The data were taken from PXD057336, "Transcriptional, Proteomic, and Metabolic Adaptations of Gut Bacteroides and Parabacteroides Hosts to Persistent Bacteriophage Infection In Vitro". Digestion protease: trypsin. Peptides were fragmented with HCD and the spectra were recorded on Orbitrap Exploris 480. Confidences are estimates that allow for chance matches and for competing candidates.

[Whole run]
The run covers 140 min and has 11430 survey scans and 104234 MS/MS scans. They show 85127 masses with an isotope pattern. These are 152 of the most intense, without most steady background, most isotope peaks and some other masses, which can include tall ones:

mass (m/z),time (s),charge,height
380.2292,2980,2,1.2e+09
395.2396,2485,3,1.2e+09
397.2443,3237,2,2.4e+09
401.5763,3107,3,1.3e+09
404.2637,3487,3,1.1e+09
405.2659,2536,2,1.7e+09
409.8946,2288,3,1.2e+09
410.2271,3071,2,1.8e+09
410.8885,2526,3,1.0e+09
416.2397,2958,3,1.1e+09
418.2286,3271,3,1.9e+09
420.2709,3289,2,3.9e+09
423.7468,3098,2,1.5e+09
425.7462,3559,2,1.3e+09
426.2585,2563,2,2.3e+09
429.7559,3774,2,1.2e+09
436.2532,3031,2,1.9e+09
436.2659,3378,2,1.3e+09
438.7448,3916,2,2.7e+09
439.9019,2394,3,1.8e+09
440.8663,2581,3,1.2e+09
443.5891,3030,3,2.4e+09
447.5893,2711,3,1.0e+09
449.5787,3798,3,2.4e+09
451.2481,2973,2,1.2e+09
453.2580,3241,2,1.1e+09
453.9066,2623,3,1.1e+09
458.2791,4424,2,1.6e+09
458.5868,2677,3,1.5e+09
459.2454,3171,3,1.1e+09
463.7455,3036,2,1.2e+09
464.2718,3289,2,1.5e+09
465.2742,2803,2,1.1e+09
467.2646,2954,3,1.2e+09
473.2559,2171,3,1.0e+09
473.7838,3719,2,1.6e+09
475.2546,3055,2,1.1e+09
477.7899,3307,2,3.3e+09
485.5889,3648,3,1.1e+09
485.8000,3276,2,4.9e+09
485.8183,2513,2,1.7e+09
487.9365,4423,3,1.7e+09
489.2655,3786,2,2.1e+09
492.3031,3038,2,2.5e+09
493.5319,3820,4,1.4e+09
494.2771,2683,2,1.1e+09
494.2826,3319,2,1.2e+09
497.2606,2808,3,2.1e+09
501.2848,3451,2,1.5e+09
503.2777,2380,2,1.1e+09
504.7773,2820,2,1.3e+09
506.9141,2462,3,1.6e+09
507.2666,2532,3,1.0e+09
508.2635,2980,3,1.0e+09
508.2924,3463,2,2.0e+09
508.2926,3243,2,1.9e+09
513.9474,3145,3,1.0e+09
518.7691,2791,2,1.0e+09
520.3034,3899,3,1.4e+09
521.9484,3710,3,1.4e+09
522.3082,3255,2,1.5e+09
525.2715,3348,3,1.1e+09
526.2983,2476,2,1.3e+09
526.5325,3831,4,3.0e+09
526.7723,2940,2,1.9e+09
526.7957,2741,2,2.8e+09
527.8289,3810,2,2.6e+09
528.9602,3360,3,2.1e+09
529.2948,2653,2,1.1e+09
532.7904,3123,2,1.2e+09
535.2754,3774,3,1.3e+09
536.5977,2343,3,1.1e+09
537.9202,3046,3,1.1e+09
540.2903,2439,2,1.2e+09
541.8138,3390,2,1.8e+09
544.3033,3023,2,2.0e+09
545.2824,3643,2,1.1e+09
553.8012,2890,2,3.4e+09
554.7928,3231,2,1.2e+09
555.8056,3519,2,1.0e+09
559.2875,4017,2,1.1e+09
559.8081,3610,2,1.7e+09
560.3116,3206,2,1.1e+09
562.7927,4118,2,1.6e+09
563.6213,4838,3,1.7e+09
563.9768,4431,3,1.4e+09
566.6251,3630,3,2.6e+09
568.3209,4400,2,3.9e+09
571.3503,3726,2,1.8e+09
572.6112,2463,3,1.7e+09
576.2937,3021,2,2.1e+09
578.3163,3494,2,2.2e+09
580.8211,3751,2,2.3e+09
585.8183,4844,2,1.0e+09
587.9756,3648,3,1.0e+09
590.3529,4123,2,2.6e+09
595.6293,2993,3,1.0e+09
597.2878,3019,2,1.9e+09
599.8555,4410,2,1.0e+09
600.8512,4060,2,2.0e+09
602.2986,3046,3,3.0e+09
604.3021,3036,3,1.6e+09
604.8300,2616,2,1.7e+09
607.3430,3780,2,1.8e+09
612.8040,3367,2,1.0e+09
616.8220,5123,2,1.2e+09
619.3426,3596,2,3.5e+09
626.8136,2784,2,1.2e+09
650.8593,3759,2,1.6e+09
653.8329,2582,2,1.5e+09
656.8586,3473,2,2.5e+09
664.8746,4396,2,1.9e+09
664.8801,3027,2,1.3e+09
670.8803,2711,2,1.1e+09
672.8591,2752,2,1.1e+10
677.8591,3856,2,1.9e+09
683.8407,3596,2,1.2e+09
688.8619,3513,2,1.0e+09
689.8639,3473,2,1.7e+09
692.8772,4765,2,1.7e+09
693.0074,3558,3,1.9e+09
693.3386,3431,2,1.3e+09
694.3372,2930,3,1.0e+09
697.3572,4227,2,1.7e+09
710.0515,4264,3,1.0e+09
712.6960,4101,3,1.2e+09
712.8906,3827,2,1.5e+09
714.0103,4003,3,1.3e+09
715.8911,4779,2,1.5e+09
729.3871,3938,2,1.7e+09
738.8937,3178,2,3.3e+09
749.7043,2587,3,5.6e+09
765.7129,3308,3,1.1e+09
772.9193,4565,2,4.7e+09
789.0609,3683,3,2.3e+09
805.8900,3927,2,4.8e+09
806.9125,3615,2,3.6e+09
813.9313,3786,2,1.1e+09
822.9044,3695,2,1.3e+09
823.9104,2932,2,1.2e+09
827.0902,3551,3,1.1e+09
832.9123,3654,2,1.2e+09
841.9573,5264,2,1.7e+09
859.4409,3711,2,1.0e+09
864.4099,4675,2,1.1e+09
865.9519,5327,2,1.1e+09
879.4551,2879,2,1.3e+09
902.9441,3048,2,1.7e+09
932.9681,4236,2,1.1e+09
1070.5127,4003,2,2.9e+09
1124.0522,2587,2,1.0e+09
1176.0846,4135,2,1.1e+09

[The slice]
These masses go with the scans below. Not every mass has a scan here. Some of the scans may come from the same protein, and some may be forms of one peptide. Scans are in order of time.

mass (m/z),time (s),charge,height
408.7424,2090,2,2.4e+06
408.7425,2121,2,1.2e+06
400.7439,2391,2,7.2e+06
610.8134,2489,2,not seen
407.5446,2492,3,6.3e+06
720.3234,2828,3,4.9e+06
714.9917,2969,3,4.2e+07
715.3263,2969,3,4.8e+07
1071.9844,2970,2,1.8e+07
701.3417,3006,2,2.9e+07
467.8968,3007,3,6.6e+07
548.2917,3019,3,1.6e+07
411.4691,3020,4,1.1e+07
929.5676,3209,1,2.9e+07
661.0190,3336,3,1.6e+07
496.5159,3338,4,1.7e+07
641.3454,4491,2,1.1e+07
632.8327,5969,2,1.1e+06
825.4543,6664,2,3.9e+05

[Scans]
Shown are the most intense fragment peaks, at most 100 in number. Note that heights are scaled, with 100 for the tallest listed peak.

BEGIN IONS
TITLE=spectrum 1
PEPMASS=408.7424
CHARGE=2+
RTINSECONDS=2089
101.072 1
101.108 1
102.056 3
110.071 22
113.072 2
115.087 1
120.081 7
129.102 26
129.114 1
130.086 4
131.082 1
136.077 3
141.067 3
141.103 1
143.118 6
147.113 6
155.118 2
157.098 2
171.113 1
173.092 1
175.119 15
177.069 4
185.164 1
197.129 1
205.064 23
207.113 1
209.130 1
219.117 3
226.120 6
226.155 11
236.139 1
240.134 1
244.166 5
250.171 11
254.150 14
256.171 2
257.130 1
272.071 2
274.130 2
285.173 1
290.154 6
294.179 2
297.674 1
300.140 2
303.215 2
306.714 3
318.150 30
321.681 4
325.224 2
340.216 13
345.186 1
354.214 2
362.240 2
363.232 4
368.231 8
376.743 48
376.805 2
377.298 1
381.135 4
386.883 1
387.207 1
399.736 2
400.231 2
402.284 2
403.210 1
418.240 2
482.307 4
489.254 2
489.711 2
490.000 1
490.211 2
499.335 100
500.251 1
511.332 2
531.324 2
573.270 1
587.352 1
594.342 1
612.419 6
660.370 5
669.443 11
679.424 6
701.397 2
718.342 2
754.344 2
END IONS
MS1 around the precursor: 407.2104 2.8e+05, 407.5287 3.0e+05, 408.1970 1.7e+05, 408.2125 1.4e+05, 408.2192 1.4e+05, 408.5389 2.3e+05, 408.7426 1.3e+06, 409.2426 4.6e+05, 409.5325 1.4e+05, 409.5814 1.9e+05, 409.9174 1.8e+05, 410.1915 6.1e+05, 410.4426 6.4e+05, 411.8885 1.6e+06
Annotated peaks: 101.11 immonium K | 129.11 immonium R | 141.07 b2-CH4SO | 143.12 int(GL-CO) | 171.11 int(GL) | 175.12 y1 | 177.07 a2 | 197.13 int(PV) | 205.06 b2 | 250.17 y4^2 | 254.15 b3-CH4SO | 290.15 a3 | 300.14 b3-H2O | 303.22 y2 | 306.71 y5^2 | 318.15 b3 | 321.68 b6^2 | 325.22 int(PVK) | 376.74 p-CH4SO^2 | 399.74 p-H2O^2 | 400.23 p-NH3^2 | 402.28 y3 | 482.31 y4-NH3 | 499.34 y4 | 612.42 y5 | 669.44 y6
Proposed sequence: M[Oxidation]GLPVKR (prob. 99%)

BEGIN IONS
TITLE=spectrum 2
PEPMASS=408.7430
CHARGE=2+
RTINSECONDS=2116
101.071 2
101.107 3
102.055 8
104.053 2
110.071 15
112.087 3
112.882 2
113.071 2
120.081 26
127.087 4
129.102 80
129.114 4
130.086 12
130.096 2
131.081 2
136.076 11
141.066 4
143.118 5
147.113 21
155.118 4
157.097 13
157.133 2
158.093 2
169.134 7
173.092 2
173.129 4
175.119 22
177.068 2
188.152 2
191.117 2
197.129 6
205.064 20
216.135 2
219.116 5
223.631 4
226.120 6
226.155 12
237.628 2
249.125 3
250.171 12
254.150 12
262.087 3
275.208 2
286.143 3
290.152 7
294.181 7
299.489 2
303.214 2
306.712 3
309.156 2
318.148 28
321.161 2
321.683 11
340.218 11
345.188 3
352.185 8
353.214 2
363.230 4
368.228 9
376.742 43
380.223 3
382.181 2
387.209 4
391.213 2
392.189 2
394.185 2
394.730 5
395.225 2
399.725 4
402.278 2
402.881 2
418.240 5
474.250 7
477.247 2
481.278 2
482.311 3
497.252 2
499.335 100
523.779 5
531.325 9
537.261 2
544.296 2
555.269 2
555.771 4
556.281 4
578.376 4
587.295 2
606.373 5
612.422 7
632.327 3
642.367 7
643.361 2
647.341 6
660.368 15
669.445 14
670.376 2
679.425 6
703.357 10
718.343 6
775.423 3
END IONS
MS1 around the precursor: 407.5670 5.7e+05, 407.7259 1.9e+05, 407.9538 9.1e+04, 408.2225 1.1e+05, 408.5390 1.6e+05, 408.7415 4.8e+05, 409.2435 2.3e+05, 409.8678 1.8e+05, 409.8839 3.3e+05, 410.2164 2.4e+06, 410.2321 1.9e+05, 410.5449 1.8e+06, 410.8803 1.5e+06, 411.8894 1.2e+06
The same precursor as scan 1 and at about the same time. The peaks in common include scan 1's y1, y2, y3, y4, y4^2, y5, y5^2 and y6.
Annotated peaks: 101.11 immonium K | 104.05 immonium M | 112.09 immonium R-NH3 | 129.11 immonium R | 141.07 b2-CH4SO | 158.09 y1-NH3 | 175.12 y1 | 177.07 a2 | 205.06 b2 | 250.17 y4^2 | 254.15 b3-CH4SO | 290.15 a3 | 303.21 y2 | 306.71 y5^2 | 318.15 b3 | 321.68 b6^2 | 376.74 p-CH4SO^2 | 402.28 y3 | 482.31 y4-NH3 | 499.34 y4 | 612.42 y5 | 642.37 b6 | 669.45 y6
Proposed sequence: M[Oxidation]GLPVKR (prob. 99%)

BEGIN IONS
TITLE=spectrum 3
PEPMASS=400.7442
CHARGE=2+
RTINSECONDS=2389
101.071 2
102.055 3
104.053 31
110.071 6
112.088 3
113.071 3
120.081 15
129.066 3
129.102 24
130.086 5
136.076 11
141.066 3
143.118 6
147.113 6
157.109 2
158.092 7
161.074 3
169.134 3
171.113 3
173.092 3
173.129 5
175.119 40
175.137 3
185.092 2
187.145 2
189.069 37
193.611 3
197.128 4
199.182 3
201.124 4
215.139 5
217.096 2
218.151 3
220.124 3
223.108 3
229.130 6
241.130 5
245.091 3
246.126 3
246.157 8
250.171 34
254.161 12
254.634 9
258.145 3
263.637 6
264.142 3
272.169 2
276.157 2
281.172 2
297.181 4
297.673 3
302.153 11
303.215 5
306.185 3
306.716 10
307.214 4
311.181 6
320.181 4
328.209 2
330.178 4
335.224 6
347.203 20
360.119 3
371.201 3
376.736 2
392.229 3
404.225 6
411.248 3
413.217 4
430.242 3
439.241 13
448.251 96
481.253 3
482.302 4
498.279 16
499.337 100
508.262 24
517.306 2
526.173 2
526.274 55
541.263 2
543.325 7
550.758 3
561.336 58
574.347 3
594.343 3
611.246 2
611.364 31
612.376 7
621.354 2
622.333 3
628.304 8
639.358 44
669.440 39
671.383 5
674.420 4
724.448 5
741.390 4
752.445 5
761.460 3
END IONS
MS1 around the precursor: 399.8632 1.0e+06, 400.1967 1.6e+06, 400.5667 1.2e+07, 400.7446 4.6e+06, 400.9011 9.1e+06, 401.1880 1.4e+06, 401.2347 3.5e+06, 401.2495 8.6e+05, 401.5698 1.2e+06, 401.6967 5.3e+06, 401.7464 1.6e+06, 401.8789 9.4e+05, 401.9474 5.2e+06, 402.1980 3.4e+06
Relative to scan 1, the neutral mass is about 16.00 Da lighter. Shared peaks include that scan's y1, y2, y4, y4^2, y5^2 and y6. Shifted by that mass: scan 1's b2 to 189.07, b3 to 302.15.
Annotated peaks: 104.05 immonium M | 112.09 immonium R-NH3 | 157.11 y1-H2O | 158.09 y1-NH3 | 161.07 a2 | 175.12 y1 | 189.07 b2 | 250.17 y4^2 | 302.15 b3 | 303.22 y2 | 306.72 y5^2 | 335.22 y6^2 | 392.23 p-NH3^2 | 498.28 b5 | 499.34 y4 | 669.44 y6
Proposed sequence: MGLPVKR (prob. 90%)
Likely also present: RPGQSLITTAR, 3+, precursor 400.57. Ions: 246.16 y2 | 254.16 b2 | 311.18 b3 | 347.20 y3 | 439.24 b4 | 448.25 y4 | 526.27 b5 | 561.34 y5 | 639.36 b6 | 674.42 y6 | 752.45 b7

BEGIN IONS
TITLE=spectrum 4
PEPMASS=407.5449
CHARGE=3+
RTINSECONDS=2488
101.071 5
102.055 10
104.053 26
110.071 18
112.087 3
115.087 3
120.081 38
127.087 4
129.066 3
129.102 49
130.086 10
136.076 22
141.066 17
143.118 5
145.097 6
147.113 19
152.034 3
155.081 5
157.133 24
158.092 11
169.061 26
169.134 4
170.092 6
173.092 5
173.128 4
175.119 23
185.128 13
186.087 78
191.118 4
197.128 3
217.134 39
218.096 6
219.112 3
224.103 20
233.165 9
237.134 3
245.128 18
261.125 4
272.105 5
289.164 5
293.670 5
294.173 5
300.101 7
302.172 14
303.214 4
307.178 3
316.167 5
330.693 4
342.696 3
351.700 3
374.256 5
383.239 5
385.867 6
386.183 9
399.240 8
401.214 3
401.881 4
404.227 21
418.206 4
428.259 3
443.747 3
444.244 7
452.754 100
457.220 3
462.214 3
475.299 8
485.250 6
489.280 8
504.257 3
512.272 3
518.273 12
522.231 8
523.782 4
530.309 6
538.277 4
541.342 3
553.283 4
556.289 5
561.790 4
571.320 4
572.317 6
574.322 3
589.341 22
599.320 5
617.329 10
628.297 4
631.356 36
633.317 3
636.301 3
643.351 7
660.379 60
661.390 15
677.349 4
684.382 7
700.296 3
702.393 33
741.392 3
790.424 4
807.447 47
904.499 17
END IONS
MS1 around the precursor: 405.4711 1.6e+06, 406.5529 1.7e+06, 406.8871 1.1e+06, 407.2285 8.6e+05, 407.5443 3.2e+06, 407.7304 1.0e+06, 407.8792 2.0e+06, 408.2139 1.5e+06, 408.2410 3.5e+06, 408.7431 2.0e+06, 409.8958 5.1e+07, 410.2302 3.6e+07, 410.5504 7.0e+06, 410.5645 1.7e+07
Annotated peaks: 104.05 immonium M | 112.09 immonium R-NH3 | 120.08 immonium F | 145.10 int(TA-CO) | 155.08 int(TA-H2O) | 158.09 a2 | 169.06 b2-NH3 | 173.09 int(TA) | 175.12 y1 | 186.09 b2 | 191.12 int(FA-CO) | 217.13 int(PF-CO) | 219.11 int(FA) | 245.13 int(PF) | 300.10 b3-NH3 | 302.17 y8^3 | 303.21 y2 | 316.17 int(PFA) | 330.69 y6^2 | 404.23 y7^2 | 443.75 y8-H2O^2 | 444.24 y8-NH3^2 | 452.75 y8^2 | 475.30 y4 | 518.27 y9^2 | 572.32 y5-NH3 | 589.34 y5 | 643.35 y6-NH3 | 660.38 y6 | 790.42 y7-NH3 | 807.45 y7 | 904.50 y8
Proposed sequence: ANMPFANTAKR (prob. 99%)
Likely also present: LATFHVK, 2+, precursor 408.24. Ions: 147.11 y1 | 185.13 b2 | 383.24 y3 | 530.31 y4 | 631.36 y5 | 702.39 y6

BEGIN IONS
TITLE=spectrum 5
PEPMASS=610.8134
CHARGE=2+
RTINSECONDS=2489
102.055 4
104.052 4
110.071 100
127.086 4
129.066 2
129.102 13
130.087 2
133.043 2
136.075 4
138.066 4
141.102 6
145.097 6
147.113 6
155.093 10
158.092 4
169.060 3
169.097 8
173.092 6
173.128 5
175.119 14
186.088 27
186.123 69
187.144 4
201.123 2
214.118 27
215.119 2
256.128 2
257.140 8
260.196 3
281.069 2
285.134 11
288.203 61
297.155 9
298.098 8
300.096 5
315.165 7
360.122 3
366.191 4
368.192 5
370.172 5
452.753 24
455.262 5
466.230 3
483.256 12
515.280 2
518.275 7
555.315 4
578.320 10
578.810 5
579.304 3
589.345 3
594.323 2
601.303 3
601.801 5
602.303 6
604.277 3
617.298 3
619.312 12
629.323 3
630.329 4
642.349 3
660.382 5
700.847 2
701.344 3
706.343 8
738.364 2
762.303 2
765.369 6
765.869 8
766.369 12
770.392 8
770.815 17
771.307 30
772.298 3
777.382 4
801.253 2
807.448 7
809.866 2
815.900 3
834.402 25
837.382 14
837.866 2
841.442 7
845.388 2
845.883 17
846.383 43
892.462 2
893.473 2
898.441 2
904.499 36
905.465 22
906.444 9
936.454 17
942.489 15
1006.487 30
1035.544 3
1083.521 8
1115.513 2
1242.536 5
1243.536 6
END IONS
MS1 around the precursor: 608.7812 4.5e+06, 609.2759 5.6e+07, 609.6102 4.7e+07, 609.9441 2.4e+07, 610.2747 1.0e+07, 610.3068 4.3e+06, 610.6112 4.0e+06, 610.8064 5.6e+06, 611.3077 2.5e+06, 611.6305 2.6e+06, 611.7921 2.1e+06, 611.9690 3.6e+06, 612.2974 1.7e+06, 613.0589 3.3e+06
The same neutral mass as scan 4, at another charge and at about the same time. Recurring here: scan 4's b2, y1, y5, y6, y7, y8, y8^2 and y9^2.
Annotated peaks: 104.05 immonium M | 158.09 a2 | 169.06 b2-NH3 | 175.12 y1 | 186.09 b2 | 452.75 y8^2 | 518.28 y9^2 | 589.35 y5 | 602.30 p-NH3^2 | 660.38 y6 | 807.45 y7 | 904.50 y8 | 1035.54 y9
Proposed sequence: ANMPFANTAKR (prob. 99%)
Likely also present: NVTAGASPM[Oxidation]DIK, 2+, precursor 610.30. Ions: 147.11 y1 | 214.12 b2 | 260.20 y2 | 315.17 b3 | 619.31 y5 | 706.34 y6 | 777.38 y7 | 834.40 y8 | 845.39 b9 | 1006.49 y10

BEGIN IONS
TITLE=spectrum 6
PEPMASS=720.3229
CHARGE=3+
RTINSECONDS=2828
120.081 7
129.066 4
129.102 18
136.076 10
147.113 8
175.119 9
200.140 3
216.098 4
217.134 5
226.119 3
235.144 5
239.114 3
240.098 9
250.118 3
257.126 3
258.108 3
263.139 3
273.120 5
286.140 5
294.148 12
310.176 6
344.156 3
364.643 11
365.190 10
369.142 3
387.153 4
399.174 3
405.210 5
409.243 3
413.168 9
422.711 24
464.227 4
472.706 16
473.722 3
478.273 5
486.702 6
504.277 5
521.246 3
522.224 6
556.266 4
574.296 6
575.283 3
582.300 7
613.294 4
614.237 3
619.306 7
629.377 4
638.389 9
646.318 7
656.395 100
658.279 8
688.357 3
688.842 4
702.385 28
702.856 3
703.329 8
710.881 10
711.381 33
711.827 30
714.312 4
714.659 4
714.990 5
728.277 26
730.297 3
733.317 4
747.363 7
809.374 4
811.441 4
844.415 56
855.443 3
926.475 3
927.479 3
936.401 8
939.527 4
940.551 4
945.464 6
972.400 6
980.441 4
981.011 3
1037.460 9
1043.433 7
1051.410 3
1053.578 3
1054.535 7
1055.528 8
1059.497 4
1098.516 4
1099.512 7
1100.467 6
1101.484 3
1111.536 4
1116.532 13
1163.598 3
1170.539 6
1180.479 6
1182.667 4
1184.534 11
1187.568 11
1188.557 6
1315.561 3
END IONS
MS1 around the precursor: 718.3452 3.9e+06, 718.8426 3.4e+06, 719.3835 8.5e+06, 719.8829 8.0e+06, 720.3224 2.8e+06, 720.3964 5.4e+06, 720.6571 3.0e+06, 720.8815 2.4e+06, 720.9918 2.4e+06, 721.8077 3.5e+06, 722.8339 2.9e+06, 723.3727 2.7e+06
Annotated peaks: 120.08 immonium F | 175.12 y1 | 273.12 int(GNT) | 344.16 int(AGNT) | 364.64 b6^2 | 405.21 y3 | 413.17 b7^2 | 422.71 y7^2 | 464.23 y8-H2O^2 | 486.70 b8^2 | 504.28 y4 | 521.25 y9-H2O^2 | 522.22 b9^2 | 614.24 b5 | 619.31 y5 | 658.28 b12^2 | 714.31 p-H2O^3 | 714.66 p-NH3^3 | 714.99 p-NH3^3 isotope | 728.28 b6 | 747.36 y6 | 844.42 y7 | 945.46 y8 | 972.40 b8 | 1043.43 b9 | 1059.50 y9 | 1098.52 y10-H2O | 1099.51 y10-NH3 | 1100.47 b10 | 1116.53 y10 | 1170.54 y11-NH3 | 1187.57 y11 | 1315.56 b12
Proposed sequence: M[Oxidation]NSHQNPFAGNTPQDVTER (prob. 99%)

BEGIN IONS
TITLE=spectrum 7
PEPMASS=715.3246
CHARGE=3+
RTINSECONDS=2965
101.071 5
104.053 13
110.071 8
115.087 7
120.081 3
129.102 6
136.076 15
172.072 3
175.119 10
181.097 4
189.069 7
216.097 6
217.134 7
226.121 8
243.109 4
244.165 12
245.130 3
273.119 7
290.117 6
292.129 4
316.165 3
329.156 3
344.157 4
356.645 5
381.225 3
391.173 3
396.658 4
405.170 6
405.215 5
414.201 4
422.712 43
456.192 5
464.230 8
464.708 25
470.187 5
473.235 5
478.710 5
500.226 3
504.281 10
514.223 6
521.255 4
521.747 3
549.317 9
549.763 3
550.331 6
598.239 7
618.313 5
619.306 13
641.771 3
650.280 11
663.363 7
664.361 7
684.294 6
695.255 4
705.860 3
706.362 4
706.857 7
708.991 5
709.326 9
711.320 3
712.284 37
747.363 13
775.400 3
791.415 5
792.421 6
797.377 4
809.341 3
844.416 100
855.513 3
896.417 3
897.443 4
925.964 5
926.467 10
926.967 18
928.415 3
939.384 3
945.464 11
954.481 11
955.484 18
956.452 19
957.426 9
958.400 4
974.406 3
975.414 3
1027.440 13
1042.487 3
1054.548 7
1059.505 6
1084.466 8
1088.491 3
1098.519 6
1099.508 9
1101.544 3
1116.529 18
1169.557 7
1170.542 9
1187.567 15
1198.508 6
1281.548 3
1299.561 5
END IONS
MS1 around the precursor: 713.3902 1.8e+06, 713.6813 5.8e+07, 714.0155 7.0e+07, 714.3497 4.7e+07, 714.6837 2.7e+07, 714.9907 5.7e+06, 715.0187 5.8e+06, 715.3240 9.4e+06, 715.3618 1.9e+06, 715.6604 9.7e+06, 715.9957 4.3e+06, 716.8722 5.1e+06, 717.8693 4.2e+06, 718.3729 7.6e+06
Annotated peaks: 101.07 immonium Q | 104.05 immonium M | 110.07 immonium H | 120.08 immonium F | 172.07 int(GN) | 175.12 y1 | 216.10 int(NT) | 217.13 int(PF-CO) | 226.12 int(PQ) | 243.11 int(QN) | 245.13 int(PF) | 273.12 int(GNT) | 316.17 int(PFA) | 344.16 int(AGNT) | 356.65 b6^2 | 396.66 b7-NH3^2 | 405.17 b7^2 | 414.20 y7-NH3^2 | 422.71 y7^2 | 464.23 y8-H2O^2 | 470.19 b4 | 473.24 y8^2 | 478.71 b8^2 | 504.28 y4 | 514.22 b9^2 | 521.26 y9-H2O^2 | 521.75 y9-NH3^2 | 549.76 y10-H2O^2 | 598.24 b5 | 619.31 y5 | 641.77 b12-NH3^2 | 650.28 b12^2 | 695.26 b6-NH3 | 708.99 p-H2O^3 | 709.33 p-H2O^3 isotope | 712.28 b6 | 747.36 y6 | 809.34 b7 | 844.42 y7 | 939.38 b8-NH3 | 945.46 y8 | 1027.44 b9 | 1042.49 y9-NH3 | 1059.51 y9 | 1084.47 b10 | 1098.52 y10-H2O | 1099.51 y10-NH3 | 1116.53 y10 | 1169.56 y11-H2O | 1170.54 y11-NH3 | 1187.57 y11 | 1198.51 b11 | 1281.55 b12-H2O | 1299.56 b12
Proposed sequence: MNSHQNPFAGNTPQDVTER isolated at M+1 (prob. 99%)

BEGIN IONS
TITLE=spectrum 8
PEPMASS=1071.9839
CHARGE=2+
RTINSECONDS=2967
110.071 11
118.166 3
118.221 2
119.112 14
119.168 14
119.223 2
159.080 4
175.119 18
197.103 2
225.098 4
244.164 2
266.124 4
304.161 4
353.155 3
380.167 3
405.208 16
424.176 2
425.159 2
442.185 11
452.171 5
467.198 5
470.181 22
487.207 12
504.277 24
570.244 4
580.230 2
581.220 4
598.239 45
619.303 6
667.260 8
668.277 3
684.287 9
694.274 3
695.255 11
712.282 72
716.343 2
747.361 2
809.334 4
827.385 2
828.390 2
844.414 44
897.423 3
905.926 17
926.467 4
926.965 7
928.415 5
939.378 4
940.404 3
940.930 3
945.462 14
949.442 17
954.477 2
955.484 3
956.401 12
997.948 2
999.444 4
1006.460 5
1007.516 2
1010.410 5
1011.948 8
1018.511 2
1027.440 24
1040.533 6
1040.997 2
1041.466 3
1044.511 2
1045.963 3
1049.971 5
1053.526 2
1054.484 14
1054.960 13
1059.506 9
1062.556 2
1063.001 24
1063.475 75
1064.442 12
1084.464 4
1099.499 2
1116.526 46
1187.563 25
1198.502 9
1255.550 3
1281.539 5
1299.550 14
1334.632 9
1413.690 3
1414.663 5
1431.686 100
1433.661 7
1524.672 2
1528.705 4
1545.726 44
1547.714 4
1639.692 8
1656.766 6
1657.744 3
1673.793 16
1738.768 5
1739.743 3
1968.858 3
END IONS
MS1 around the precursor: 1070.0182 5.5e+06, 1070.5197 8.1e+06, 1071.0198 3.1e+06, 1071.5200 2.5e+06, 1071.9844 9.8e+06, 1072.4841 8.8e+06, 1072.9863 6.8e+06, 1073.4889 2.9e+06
Compared with scan 6, the neutral mass is about 15.99 Da lighter. Shared peaks include scan 6's y4, y5, y6, y7, y8, y9, y10 and y11. Shifted by that mass: scan 6's b5 to 598.24, b6 to 712.28, b8 to 956.40, b9 to 1027.44, b10 to 1084.46.
Annotated peaks: 110.07 immonium H | 175.12 y1 | 197.10 int(SH-CO) | 225.10 int(SH) | 266.12 int(HQ) | 304.16 y2 | 353.16 int(SHQ) | 380.17 int(HQN) | 405.21 y3 | 442.19 a4 | 452.17 b4-H2O | 467.20 int(NSHQ) | 470.18 b4 | 504.28 y4 | 570.24 a5 | 580.23 b5-H2O | 598.24 b5 | 619.30 y5 | 684.29 a6 | 694.27 b6-H2O | 695.26 b6-NH3 | 712.28 b6 | 716.34 y13^2 | 747.36 y6 | 809.33 b7 | 827.39 y7-NH3 | 828.39 y15-H2O^2 | 844.41 y7 | 905.93 y16^2 | 939.38 b8-NH3 | 940.93 y17-NH3^2 | 945.46 y8 | 949.44 y17^2 | 956.40 b8 | 997.95 y18-NH3^2 | 999.44 a9 | 1006.46 y18^2 | 1010.41 b9-NH3 | 1027.44 b9 | 1059.51 y9 | 1063.48 p-NH3^2 | 1084.46 b10 | 1099.50 y10-NH3 | 1116.53 y10 | 1187.56 y11 | 1198.50 b11 | 1281.54 b12-H2O | 1299.55 b12 | 1334.63 y12 | 1414.66 y13-NH3 | 1431.69 y13 | 1524.67 b14 | 1528.71 y14-NH3 | 1545.73 y14 | 1639.69 b15 | 1656.77 y15-NH3 | 1673.79 y15 | 1738.77 b16 | 1968.86 b18
Proposed sequence: MNSHQNPFAGNTPQDVTER (prob. 99%)

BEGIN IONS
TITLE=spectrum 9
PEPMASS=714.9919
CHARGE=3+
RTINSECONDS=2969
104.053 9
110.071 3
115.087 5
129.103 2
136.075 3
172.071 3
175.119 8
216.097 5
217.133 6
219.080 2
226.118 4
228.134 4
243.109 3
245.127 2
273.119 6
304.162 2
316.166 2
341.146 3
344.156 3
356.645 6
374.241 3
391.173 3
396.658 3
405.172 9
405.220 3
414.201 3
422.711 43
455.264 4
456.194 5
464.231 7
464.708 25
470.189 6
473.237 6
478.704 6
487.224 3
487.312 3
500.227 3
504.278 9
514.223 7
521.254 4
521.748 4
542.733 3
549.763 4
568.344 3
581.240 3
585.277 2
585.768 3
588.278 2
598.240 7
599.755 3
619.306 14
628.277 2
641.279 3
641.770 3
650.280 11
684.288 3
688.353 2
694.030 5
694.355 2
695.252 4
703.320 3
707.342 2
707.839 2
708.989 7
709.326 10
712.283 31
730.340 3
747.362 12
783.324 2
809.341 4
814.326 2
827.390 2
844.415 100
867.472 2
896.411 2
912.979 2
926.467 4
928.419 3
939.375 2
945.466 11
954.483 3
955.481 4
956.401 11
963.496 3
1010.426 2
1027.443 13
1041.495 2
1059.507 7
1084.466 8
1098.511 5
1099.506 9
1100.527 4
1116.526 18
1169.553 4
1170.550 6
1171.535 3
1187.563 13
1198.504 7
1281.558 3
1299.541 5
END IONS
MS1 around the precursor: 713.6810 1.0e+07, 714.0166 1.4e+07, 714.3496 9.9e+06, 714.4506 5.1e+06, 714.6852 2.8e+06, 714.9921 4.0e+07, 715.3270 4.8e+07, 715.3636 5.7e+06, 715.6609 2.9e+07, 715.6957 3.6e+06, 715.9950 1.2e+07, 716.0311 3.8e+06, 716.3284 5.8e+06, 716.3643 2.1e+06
The same neutral mass as scan 8, in a different charge state and at about the same time. Shared peaks include that scan's y4, y5, y6, y7, y8, y9, y10 and y11.
Annotated peaks: 104.05 immonium M | 110.07 immonium H | 172.07 int(GN) | 175.12 y1 | 216.10 int(NT) | 217.13 int(PF-CO) | 226.12 int(PQ) | 243.11 int(QN) | 245.13 int(PF) | 273.12 int(GNT) | 304.16 y2 | 316.17 int(PFA) | 341.15 int(PQD) | 344.16 int(AGNT) | 356.65 b6^2 | 396.66 b7-NH3^2 | 405.17 b7^2 | 414.20 y7-NH3^2 | 422.71 y7^2 | 464.23 y8-H2O^2 | 473.24 y8^2 | 478.70 b8^2 | 504.28 y4 | 514.22 b9^2 | 521.25 y9-H2O^2 | 521.75 y9-NH3^2 | 542.73 b10^2 | 549.76 y10-H2O^2 | 585.28 y11-H2O^2 | 585.77 y11-NH3^2 | 588.28 int(PFAGNT) | 598.24 b5 | 599.76 b11^2 | 619.31 y5 | 641.28 b12-H2O^2 | 641.77 b12-NH3^2 | 650.28 b12^2 | 684.29 a6 | 695.25 b6-NH3 | 707.34 y13-H2O^2 | 707.84 y13-NH3^2 | 708.99 p-H2O^3 | 709.33 p-H2O^3 isotope | 712.28 b6 | 730.34 y6-NH3 | 747.36 y6 | 809.34 b7 | 827.39 y7-NH3 | 844.42 y7 | 939.38 b8-NH3 | 945.47 y8 | 956.40 b8 | 1027.44 b9 | 1041.50 y9-H2O | 1059.51 y9 | 1084.47 b10 | 1098.51 y10-H2O | 1099.51 y10-NH3 | 1116.53 y10 | 1169.55 y11-H2O | 1170.55 y11-NH3 | 1187.56 y11 | 1198.50 b11 | 1299.54 b12
Proposed sequence: MNSHQNPFAGNTPQDVTER (prob. 99%)

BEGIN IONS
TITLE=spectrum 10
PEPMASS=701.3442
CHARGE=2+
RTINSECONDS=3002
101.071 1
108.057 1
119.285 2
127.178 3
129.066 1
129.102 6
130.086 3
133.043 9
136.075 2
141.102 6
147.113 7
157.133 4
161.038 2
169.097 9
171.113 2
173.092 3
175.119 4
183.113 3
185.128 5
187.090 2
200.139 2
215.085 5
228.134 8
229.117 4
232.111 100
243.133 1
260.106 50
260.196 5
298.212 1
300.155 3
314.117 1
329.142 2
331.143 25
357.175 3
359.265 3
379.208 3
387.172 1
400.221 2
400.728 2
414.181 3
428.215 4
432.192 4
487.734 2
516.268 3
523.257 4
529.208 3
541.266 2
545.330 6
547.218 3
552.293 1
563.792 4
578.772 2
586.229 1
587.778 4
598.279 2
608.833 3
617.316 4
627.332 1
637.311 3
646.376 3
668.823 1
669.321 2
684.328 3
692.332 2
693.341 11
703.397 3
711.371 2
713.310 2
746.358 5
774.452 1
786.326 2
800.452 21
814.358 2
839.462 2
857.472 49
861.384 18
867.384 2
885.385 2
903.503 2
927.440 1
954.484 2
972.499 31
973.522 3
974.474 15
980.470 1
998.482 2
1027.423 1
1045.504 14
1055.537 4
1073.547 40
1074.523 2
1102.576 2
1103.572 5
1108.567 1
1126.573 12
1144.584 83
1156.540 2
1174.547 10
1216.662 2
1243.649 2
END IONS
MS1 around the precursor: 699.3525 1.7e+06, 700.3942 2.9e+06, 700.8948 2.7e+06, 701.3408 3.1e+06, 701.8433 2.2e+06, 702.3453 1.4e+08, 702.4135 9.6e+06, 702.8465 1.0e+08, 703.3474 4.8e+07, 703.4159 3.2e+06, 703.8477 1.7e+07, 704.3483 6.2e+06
Annotated peaks: 101.07 a2 | 129.07 b2 | 175.12 y1 | 200.14 a3 | 228.13 b3 | 357.18 b4 | 379.21 y3 | 400.22 a5 | 428.22 b5 | 487.73 y8^2 | 516.27 y4 | 523.26 y9^2 | 578.77 y10-H2O^2 | 587.78 y10^2 | 617.32 y5 | 637.31 y11^2 | 692.33 p-H2O^2 | 746.36 y6 | 861.38 y7 | 974.47 y8 | 1045.50 y9 | 1156.54 y10-H2O | 1174.55 y10
Proposed sequence: GAVEAIDETHGFR (prob. 99%)

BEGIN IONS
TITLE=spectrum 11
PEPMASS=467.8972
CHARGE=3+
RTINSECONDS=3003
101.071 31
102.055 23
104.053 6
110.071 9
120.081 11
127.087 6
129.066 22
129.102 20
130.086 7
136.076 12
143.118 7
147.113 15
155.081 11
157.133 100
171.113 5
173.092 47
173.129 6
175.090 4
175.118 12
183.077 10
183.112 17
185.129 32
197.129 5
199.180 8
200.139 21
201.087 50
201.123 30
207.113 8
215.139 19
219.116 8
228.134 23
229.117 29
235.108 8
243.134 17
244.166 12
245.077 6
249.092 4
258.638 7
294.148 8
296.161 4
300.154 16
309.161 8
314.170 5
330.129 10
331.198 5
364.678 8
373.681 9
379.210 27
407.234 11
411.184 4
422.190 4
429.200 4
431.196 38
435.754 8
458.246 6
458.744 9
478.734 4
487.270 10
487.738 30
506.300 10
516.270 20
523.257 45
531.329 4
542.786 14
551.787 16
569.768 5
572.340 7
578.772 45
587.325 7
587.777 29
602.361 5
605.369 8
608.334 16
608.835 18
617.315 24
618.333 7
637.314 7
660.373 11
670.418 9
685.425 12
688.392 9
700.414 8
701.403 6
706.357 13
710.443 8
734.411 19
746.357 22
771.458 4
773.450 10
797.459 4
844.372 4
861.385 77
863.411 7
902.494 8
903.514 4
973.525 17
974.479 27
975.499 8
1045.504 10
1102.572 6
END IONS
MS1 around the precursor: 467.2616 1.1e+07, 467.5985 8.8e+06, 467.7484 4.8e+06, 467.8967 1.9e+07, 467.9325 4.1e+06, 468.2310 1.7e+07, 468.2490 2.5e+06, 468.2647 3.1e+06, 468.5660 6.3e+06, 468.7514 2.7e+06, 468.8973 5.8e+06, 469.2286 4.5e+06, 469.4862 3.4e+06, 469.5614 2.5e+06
The same neutral mass as scan 10, at another charge and at about the same time. The peaks in common include that scan's y5, y6, y7, y8^2, y9, y9^2, y10^2 and y11^2.
Annotated peaks: 101.07 a2 | 102.06 immonium E | 110.07 immonium H | 120.08 immonium F | 129.07 b2 | 175.12 y1 | 200.14 a3 | 228.13 b3 | 258.64 y4^2 | 296.16 int(EAI-H2O) | 300.15 y5-H2O^2 | 309.16 y5^2 | 314.17 int(EAI) | 364.68 y6-H2O^2 | 373.68 y6^2 | 379.21 y3 | 422.19 y7-H2O^2 | 429.20 int(EAID) | 431.20 y7^2 | 478.73 y8-H2O^2 | 487.74 y8^2 | 516.27 y4 | 523.26 y9^2 | 578.77 y10-H2O^2 | 587.78 y10^2 | 617.32 y5 | 637.31 y11^2 | 746.36 y6 | 861.39 y7 | 1045.50 y9
Proposed sequence: GAVEAIDETHGFR (prob. 99%)
Likely also present: ALIEAELEQQKK, 3+, precursor 467.26. Ions: 147.11 y1 | 185.13 b2 | 773.45 y6 | 902.49 y7 | 973.53 y8 | 1102.57 y9

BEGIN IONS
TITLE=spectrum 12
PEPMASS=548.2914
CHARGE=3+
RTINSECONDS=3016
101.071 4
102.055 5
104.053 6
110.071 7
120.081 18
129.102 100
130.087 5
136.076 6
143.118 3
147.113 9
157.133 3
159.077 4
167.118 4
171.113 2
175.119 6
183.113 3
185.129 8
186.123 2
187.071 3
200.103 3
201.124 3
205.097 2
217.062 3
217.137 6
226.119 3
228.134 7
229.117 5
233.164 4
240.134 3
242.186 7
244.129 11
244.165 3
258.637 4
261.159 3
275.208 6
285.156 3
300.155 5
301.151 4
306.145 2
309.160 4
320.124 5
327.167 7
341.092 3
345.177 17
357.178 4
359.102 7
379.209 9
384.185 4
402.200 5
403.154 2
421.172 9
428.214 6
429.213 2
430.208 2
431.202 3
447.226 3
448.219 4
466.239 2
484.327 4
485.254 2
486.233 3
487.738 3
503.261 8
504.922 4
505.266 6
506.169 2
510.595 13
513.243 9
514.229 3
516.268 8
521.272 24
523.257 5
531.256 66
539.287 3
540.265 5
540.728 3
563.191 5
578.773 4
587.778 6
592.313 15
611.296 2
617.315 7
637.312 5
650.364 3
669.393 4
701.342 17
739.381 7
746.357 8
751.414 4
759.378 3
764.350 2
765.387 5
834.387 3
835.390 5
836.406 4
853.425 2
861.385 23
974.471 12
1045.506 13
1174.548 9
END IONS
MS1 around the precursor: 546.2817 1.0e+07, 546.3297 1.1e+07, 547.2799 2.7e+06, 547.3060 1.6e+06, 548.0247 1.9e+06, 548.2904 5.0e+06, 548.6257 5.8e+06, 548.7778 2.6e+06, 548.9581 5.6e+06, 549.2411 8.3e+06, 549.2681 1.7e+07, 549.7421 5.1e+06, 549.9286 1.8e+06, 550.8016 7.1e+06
Relative to scan 10, this peptide measures about 241.18 Da heavier. Shared peaks include scan 10's y7, y8, y8^2, y9, y9^2, y10, y10^2 and y11^2. Moved by the same mass: scan 10's b5 to 669.39 (b7 here).
Annotated peaks: 102.06 immonium E | 110.07 immonium H | 120.08 immonium F | 175.12 y1 | 228.13 int(GAV) | 242.19 b2 | 258.64 y4^2 | 300.16 y5-H2O^2 | 309.16 y5^2 | 357.18 int(GAVE) | 379.21 y3 | 487.74 y8^2 | 505.27 b10-NH3^2 | 510.60 y14^3 | 516.27 y4 | 523.26 y9^2 | 578.77 y10-H2O^2 | 587.78 y10^2 | 617.32 y5 | 637.31 y11^2 | 669.39 b7 | 701.34 y13^2 | 746.36 y6 | 765.39 y14^2 | 861.39 y7 | 974.47 y8 | 1045.51 y9 | 1174.55 y10
Proposed sequence: LKGAVEAIDETHGFR (prob. 99%)

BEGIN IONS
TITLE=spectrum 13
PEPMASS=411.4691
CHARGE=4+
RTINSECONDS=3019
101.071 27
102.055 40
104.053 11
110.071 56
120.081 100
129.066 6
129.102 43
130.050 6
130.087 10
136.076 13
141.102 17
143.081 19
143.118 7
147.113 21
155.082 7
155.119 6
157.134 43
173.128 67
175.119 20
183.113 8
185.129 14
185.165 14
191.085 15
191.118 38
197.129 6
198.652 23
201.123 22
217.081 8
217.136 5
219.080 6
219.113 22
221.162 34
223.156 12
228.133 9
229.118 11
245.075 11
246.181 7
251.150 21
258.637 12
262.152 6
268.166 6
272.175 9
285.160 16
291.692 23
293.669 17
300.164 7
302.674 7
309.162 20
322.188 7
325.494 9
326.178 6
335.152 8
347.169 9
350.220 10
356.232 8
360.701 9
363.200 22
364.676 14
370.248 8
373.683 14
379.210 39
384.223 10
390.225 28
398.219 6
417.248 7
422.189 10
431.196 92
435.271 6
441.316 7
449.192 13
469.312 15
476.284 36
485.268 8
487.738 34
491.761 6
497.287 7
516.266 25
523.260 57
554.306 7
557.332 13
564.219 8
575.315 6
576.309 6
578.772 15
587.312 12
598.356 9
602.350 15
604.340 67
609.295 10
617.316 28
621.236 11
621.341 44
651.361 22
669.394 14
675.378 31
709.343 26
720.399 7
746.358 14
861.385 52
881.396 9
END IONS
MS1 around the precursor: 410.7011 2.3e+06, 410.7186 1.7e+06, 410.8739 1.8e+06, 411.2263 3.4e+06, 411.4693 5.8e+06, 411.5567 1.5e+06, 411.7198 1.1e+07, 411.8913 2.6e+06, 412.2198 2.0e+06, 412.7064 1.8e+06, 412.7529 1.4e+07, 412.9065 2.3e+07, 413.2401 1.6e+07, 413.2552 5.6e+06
The same neutral mass as scan 12, at another charge and at about the same time. Shared peaks include scan 12's y4, y4^2, y5, y5^2, y6, y7, y8^2 and y9^2.
Annotated peaks: 102.06 immonium E | 110.07 immonium H | 120.08 immonium F | 141.10 b3-H2O^2 | 175.12 y1 | 228.13 int(GAV) | 258.64 y4^2 | 309.16 y5^2 | 322.19 y2 | 325.49 y8^3 | 356.23 int(KGAV) | 364.68 y6-H2O^2 | 370.25 b4 | 373.68 y6^2 | 379.21 y3 | 422.19 y7-H2O^2 | 431.20 y7^2 | 441.32 a5 | 469.31 b5 | 487.74 y8^2 | 516.27 y4 | 523.26 y9^2 | 578.77 y10-H2O^2 | 598.36 b6 | 617.32 y5 | 669.39 b7 | 746.36 y6 | 861.39 y7
Proposed sequence: LKGAVEAIDETHGFR (prob. 99%)
Likely also present: VLHFIGDNC[Carbamidomethyl]R, 3+, precursor 410.87. Ions: 335.15 y2 | 350.22 b3 | 449.19 y3 | 497.29 b4 | 564.22 y4 | 881.40 y7

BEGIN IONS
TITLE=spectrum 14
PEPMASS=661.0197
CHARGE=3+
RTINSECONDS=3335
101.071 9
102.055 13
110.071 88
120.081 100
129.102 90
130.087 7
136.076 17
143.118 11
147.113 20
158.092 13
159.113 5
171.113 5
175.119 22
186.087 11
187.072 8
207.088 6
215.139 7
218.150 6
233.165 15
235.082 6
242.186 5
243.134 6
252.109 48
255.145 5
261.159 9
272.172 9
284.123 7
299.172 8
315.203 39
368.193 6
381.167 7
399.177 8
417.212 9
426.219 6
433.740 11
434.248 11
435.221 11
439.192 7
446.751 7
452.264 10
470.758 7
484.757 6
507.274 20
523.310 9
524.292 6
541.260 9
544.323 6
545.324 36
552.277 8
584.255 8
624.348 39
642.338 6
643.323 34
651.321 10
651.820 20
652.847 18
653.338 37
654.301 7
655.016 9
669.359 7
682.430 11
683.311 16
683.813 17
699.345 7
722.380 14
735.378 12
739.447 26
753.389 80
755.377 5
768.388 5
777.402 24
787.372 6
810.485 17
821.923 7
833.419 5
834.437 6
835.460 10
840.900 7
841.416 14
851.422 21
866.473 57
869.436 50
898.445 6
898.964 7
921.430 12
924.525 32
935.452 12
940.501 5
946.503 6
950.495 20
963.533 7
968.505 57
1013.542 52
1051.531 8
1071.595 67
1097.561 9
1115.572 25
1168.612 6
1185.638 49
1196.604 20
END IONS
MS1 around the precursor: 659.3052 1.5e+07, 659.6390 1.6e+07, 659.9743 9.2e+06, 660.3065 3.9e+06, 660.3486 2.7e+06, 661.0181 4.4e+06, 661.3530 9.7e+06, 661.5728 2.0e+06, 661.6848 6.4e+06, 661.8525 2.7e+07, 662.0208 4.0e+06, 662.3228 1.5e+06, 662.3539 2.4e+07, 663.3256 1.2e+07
Annotated peaks: 102.06 a1 | 110.07 immonium H | 120.08 immonium F | 129.10 y1-H2O | 130.09 y1-NH3 | 143.12 int(GL-CO) | 147.11 y1 | 171.11 int(GL) | 187.07 b2 | 215.14 int(LE-CO) | 218.15 y2 | 233.17 int(FL-CO) | 242.19 int(LK) | 243.13 int(LE) | 261.16 int(FL) | 284.12 int(PGE) | 315.20 y3 | 368.19 y7-H2O^2 | 426.22 b9-H2O^2 | 433.74 y8^2 | 434.25 y4-H2O | 435.22 b9^2 | 439.19 int(ETAH) | 452.26 y4 | 484.76 b10^2 | 507.27 y9^2 | 541.26 int(PGETGV) | 624.35 y6 | 655.02 p-H2O^3 | 735.38 y7-H2O | 753.39 y7 | 777.40 y15^2 | 851.42 b9-H2O | 866.47 y8 | 869.44 b9 | 950.50 b10-H2O | 968.51 b10 | 1013.54 y9 | 1097.56 b11-H2O | 1115.57 b11
Proposed sequence: EGLKPGETGVFLETAHPAK (prob. 99%)
Likely also present: HNFNAGPSILPR, 2+, precursor 661.85. Ions: 175.12 y1 | 252.11 b2 | 272.17 y2 | 399.18 b3 | 584.26 b5 | 682.43 y6 | 739.45 y7 | 810.49 y8 | 924.53 y9 | 1051.53 b10 | 1071.60 y10 | 1185.64 y11

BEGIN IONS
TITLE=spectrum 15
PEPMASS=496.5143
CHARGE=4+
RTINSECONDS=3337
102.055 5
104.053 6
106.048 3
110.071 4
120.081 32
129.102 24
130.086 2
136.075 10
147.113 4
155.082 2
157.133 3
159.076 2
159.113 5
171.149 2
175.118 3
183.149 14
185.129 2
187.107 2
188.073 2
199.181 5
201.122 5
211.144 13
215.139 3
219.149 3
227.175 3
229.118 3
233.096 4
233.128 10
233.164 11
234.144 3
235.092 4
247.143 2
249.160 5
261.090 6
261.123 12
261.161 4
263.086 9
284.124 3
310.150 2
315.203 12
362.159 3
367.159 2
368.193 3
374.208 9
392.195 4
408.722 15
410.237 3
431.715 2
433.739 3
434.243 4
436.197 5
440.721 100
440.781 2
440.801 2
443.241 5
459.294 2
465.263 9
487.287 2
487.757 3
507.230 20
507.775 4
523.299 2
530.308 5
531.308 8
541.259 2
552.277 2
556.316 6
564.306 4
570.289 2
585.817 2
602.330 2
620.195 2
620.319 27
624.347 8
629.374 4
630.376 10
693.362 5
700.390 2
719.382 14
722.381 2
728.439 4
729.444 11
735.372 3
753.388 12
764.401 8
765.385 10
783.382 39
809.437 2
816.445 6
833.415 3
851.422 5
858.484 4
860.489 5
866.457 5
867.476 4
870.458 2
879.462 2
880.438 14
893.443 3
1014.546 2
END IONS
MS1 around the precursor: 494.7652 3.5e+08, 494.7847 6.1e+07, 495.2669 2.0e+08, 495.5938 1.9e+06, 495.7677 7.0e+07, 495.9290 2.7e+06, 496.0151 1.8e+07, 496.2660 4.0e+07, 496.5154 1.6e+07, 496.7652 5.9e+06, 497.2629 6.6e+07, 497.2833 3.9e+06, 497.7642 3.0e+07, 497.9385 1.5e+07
Annotated peaks: 102.06 a1 | 110.07 immonium H | 120.08 immonium F | 129.10 y1-H2O | 130.09 y1-NH3 | 147.11 y1 | 159.08 a2 | 201.12 y2-NH3 | 315.20 y3 | 368.19 y7-H2O^2 | 410.24 b4-H2O | 433.74 y8^2 | 434.24 y8^2 isotope | 523.30 y5 | 624.35 y6 | 722.38 b14-NH3^2 | 735.37 y7-H2O | 753.39 y7
Proposed sequence: EGLKSGEIGVFLETAHPAK (prob. 90%)
Likely also present: LPYLANM[Oxidation]R, 2+, precursor 497.26. Ions: 175.12 y1 | 211.14 b2 | 374.21 b3 | 436.20 y3 | 620.32 y5 | 783.38 y6 | 880.44 y7

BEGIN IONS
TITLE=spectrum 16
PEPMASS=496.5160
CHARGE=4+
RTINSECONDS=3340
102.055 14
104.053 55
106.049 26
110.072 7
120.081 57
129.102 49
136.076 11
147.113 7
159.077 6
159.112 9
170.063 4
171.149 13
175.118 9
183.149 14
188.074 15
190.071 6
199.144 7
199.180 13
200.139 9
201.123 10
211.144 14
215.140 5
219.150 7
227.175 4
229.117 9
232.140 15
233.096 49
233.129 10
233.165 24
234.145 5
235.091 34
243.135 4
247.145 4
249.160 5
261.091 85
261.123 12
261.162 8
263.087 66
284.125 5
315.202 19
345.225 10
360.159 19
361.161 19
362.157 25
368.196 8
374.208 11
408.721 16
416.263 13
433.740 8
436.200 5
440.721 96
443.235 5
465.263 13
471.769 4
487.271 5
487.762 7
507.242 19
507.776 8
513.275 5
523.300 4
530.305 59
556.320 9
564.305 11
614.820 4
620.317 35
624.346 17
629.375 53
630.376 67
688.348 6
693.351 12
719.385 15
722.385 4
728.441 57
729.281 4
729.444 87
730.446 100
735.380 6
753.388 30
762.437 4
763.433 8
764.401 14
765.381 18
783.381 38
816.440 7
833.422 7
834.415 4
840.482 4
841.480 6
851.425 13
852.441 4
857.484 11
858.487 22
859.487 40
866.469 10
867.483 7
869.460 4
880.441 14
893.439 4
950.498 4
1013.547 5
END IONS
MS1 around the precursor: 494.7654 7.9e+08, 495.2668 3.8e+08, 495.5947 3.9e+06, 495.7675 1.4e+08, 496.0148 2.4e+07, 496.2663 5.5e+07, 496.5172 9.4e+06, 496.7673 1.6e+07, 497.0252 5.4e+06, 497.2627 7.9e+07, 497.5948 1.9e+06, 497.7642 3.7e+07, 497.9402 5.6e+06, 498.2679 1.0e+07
Same precursor as scan 15 and at about the same time. Recurring here: scan 15's y1, y3, y5, y6, y7 and y8^2.
Annotated peaks: 102.06 a1 | 110.07 immonium H | 120.08 immonium F | 129.10 y1-H2O | 147.11 y1 | 159.08 a2 | 200.14 y2-H2O | 201.12 y2-NH3 | 315.20 y3 | 368.20 y7-H2O^2 | 433.74 y8^2 | 523.30 y5 | 624.35 y6 | 735.38 y7-H2O | 753.39 y7 | 866.47 y8 | 1013.55 y9
Proposed sequence: EGLKSGEIGVFLETAHPAK (prob. 90%)
Likely also present: LPYLANM[Oxidation]R, 2+, precursor 497.26. Ions: 175.12 y1 | 211.14 b2 | 374.21 b3 | 436.20 y3 | 620.32 y5 | 783.38 y6

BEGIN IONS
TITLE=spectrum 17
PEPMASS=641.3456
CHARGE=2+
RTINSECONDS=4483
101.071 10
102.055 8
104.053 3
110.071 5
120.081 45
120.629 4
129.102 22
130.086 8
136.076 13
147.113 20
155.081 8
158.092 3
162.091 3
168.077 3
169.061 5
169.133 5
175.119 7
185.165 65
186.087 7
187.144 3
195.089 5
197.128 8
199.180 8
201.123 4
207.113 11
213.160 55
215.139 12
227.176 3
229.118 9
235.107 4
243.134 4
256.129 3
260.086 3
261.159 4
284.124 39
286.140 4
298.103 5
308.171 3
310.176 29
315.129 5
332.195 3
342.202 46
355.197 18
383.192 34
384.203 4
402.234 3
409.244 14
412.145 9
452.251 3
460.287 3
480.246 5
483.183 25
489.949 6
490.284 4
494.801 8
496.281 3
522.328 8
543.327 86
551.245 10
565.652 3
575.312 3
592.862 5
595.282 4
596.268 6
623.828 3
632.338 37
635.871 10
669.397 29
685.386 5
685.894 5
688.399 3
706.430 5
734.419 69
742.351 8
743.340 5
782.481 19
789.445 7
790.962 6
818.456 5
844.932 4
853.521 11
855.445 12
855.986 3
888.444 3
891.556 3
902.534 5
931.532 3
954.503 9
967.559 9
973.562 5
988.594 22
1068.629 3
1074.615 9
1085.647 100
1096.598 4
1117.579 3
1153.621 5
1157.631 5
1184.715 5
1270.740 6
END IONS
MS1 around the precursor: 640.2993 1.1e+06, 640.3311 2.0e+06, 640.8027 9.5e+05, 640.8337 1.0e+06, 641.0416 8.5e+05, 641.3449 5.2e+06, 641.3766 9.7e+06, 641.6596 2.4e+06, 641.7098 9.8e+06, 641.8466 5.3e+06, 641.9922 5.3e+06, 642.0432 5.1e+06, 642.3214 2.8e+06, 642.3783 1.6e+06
Annotated peaks: 101.07 a1 | 102.06 immonium E | 120.08 immonium F | 129.10 y1-H2O | 130.09 y1-NH3 | 136.08 immonium Y | 147.11 y1 | 158.09 a2 | 168.08 b2-H2O | 169.06 b2-NH3 | 186.09 b2 | 298.10 b3-NH3 | 310.18 y2 | 315.13 b3 | 409.24 y3 | 412.15 b4-NH3 | 483.18 b5-NH3 | 522.33 y4 | 595.28 b6-H2O | 596.27 b6-NH3 | 632.34 p-H2O^2 | 669.40 y5 | 742.35 b7-H2O | 743.34 b7-NH3 | 782.48 y6 | 853.52 y7 | 954.50 b9-H2O | 967.56 y8 | 1096.60 y9 | 1153.62 y10
Proposed sequence: QGENAIFIVYK (prob. 99%)
Likely also present: FSGDMDPVTALTIDKGQK, 3+, precursor 641.66. Ions: 235.11 b2 | 332.20 y3 | 460.29 y4 | 575.31 y5 | 688.40 y6 | 789.45 y7 | 902.53 y8 | 973.56 y9 | 1074.62 y10 | 1270.74 y12

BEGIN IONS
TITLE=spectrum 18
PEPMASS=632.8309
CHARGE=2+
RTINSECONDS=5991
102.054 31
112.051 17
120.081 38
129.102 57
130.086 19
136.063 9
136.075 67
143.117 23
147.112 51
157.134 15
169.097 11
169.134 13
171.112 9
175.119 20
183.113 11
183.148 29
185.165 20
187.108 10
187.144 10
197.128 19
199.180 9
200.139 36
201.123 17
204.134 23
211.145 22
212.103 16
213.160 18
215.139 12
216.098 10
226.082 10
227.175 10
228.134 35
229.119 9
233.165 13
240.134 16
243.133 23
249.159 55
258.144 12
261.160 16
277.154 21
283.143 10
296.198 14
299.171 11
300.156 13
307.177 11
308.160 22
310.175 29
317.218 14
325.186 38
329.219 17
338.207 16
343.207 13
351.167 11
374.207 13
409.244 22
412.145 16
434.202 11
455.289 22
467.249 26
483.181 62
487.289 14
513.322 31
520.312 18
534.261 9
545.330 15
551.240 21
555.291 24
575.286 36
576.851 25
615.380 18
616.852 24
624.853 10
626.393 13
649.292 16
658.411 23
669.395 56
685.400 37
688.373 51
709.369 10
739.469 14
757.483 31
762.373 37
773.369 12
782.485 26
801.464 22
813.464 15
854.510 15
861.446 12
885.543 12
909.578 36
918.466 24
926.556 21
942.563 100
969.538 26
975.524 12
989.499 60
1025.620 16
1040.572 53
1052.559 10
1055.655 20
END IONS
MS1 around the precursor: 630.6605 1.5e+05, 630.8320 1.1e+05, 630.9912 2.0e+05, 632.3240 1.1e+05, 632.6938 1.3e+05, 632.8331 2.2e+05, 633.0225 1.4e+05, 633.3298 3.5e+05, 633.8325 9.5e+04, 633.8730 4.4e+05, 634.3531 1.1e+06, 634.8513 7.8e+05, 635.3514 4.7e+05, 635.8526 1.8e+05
Relative to scan 17, the neutral mass is about 17.03 Da lighter. Recurring here: scan 17's y1, y2, y3, y5 and y6.
Annotated peaks: 102.05 immonium E | 120.08 immonium F | 129.10 y1-H2O | 130.09 y1-NH3 | 136.08 immonium Y | 147.11 y1 | 310.18 y2 | 409.24 y3 | 412.15 b4 | 483.18 b5 | 669.40 y5 | 782.49 y6
Proposed sequence: [Gln->pyro-Glu]-QGENAIFIVYK (prob. 99%)

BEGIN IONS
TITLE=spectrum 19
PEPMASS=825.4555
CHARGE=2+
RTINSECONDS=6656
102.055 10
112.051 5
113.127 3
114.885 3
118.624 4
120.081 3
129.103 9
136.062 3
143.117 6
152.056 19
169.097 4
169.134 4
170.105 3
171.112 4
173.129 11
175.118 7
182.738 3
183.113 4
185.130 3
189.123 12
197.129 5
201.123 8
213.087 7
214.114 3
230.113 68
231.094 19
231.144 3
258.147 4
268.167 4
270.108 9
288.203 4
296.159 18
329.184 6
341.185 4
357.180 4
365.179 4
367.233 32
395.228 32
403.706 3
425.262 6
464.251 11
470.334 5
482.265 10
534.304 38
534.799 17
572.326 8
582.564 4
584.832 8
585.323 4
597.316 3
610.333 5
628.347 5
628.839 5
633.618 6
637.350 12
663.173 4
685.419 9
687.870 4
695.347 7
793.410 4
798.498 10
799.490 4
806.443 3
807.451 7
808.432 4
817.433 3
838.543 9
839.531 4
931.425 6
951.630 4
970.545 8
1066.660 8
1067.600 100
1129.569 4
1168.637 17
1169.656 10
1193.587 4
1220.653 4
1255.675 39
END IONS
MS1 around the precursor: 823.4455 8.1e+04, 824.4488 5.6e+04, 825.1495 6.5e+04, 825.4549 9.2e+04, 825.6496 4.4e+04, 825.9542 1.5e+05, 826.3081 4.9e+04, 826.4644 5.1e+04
Annotated peaks: 120.08 immonium F | 143.12 int(AV-CO) | 171.11 int(AV) | 175.12 y1 | 185.13 int(IA) | 197.13 a2 | 258.15 int(AVS) | 268.17 a3 | 270.11 int(PGD) | 288.20 y2 | 296.16 b3 | 367.23 a4 | 395.23 b4 | 425.26 y3 | 464.25 b5-H2O | 482.27 b5 | 534.30 y9^2 | 572.33 y4 | 584.83 y10^2 | 628.35 y11^2 | 685.42 y5 | 798.50 y6 | 970.55 y8 | 1067.60 y9 | 1168.64 y10 | 1255.68 y11
Proposed sequence: [Gln->pyro-Glu]-QIAVSTPGDILFHIR (prob. 99%)

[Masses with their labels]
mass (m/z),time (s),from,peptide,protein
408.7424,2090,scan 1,M[Oxidation]GLPVKR,thrC
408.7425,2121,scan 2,M[Oxidation]GLPVKR,thrC
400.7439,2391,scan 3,MGLPVKR,thrC
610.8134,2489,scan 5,ANMPFANTAKR,yfeX
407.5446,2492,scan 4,ANMPFANTAKR,yfeX
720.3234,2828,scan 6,M[Oxidation]NSHQNPFAGNTPQDVTER,yfeX
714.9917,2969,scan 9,MNSHQNPFAGNTPQDVTER,yfeX
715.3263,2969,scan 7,MNSHQNPFAGNTPQDVTER isolated at M+1,yfeX
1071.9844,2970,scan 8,MNSHQNPFAGNTPQDVTER,yfeX
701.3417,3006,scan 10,GAVEAIDETHGFR,yfeX
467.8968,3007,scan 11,GAVEAIDETHGFR,yfeX
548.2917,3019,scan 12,LKGAVEAIDETHGFR,yfeX
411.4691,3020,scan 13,LKGAVEAIDETHGFR,yfeX
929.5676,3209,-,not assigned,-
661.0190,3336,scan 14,EGLKPGETGVFLETAHPAK,thrC
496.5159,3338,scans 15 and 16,EGLKSGEIGVFLETAHPAK,a variant or close relative of thrC
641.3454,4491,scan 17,QGENAIFIVYK,yfeX
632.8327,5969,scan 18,[Gln->pyro-Glu]-QGENAIFIVYK,yfeX
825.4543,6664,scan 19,[Gln->pyro-Glu]-QIAVSTPGDILFHIR,yfeX

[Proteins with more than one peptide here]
- Scans 1, 2, 3, 14, 15 and 16: 3 peptides of Threonine synthase (thrC, A0A6N2R179, Bacteroides intestinalis) or of its close relatives.
- Scans 4, 5, 6, 7, 8, 9, 10, 11, 12, 13, 17, 18 and 19: 6 peptides of Putative deferrochelatase/peroxidase YfeX (yfeX, A0A6N2U4V1, Bacteroides intestinalis). These scans cover residues 1-30, 99-113, 131-145 and 246-256 of its 314 residues.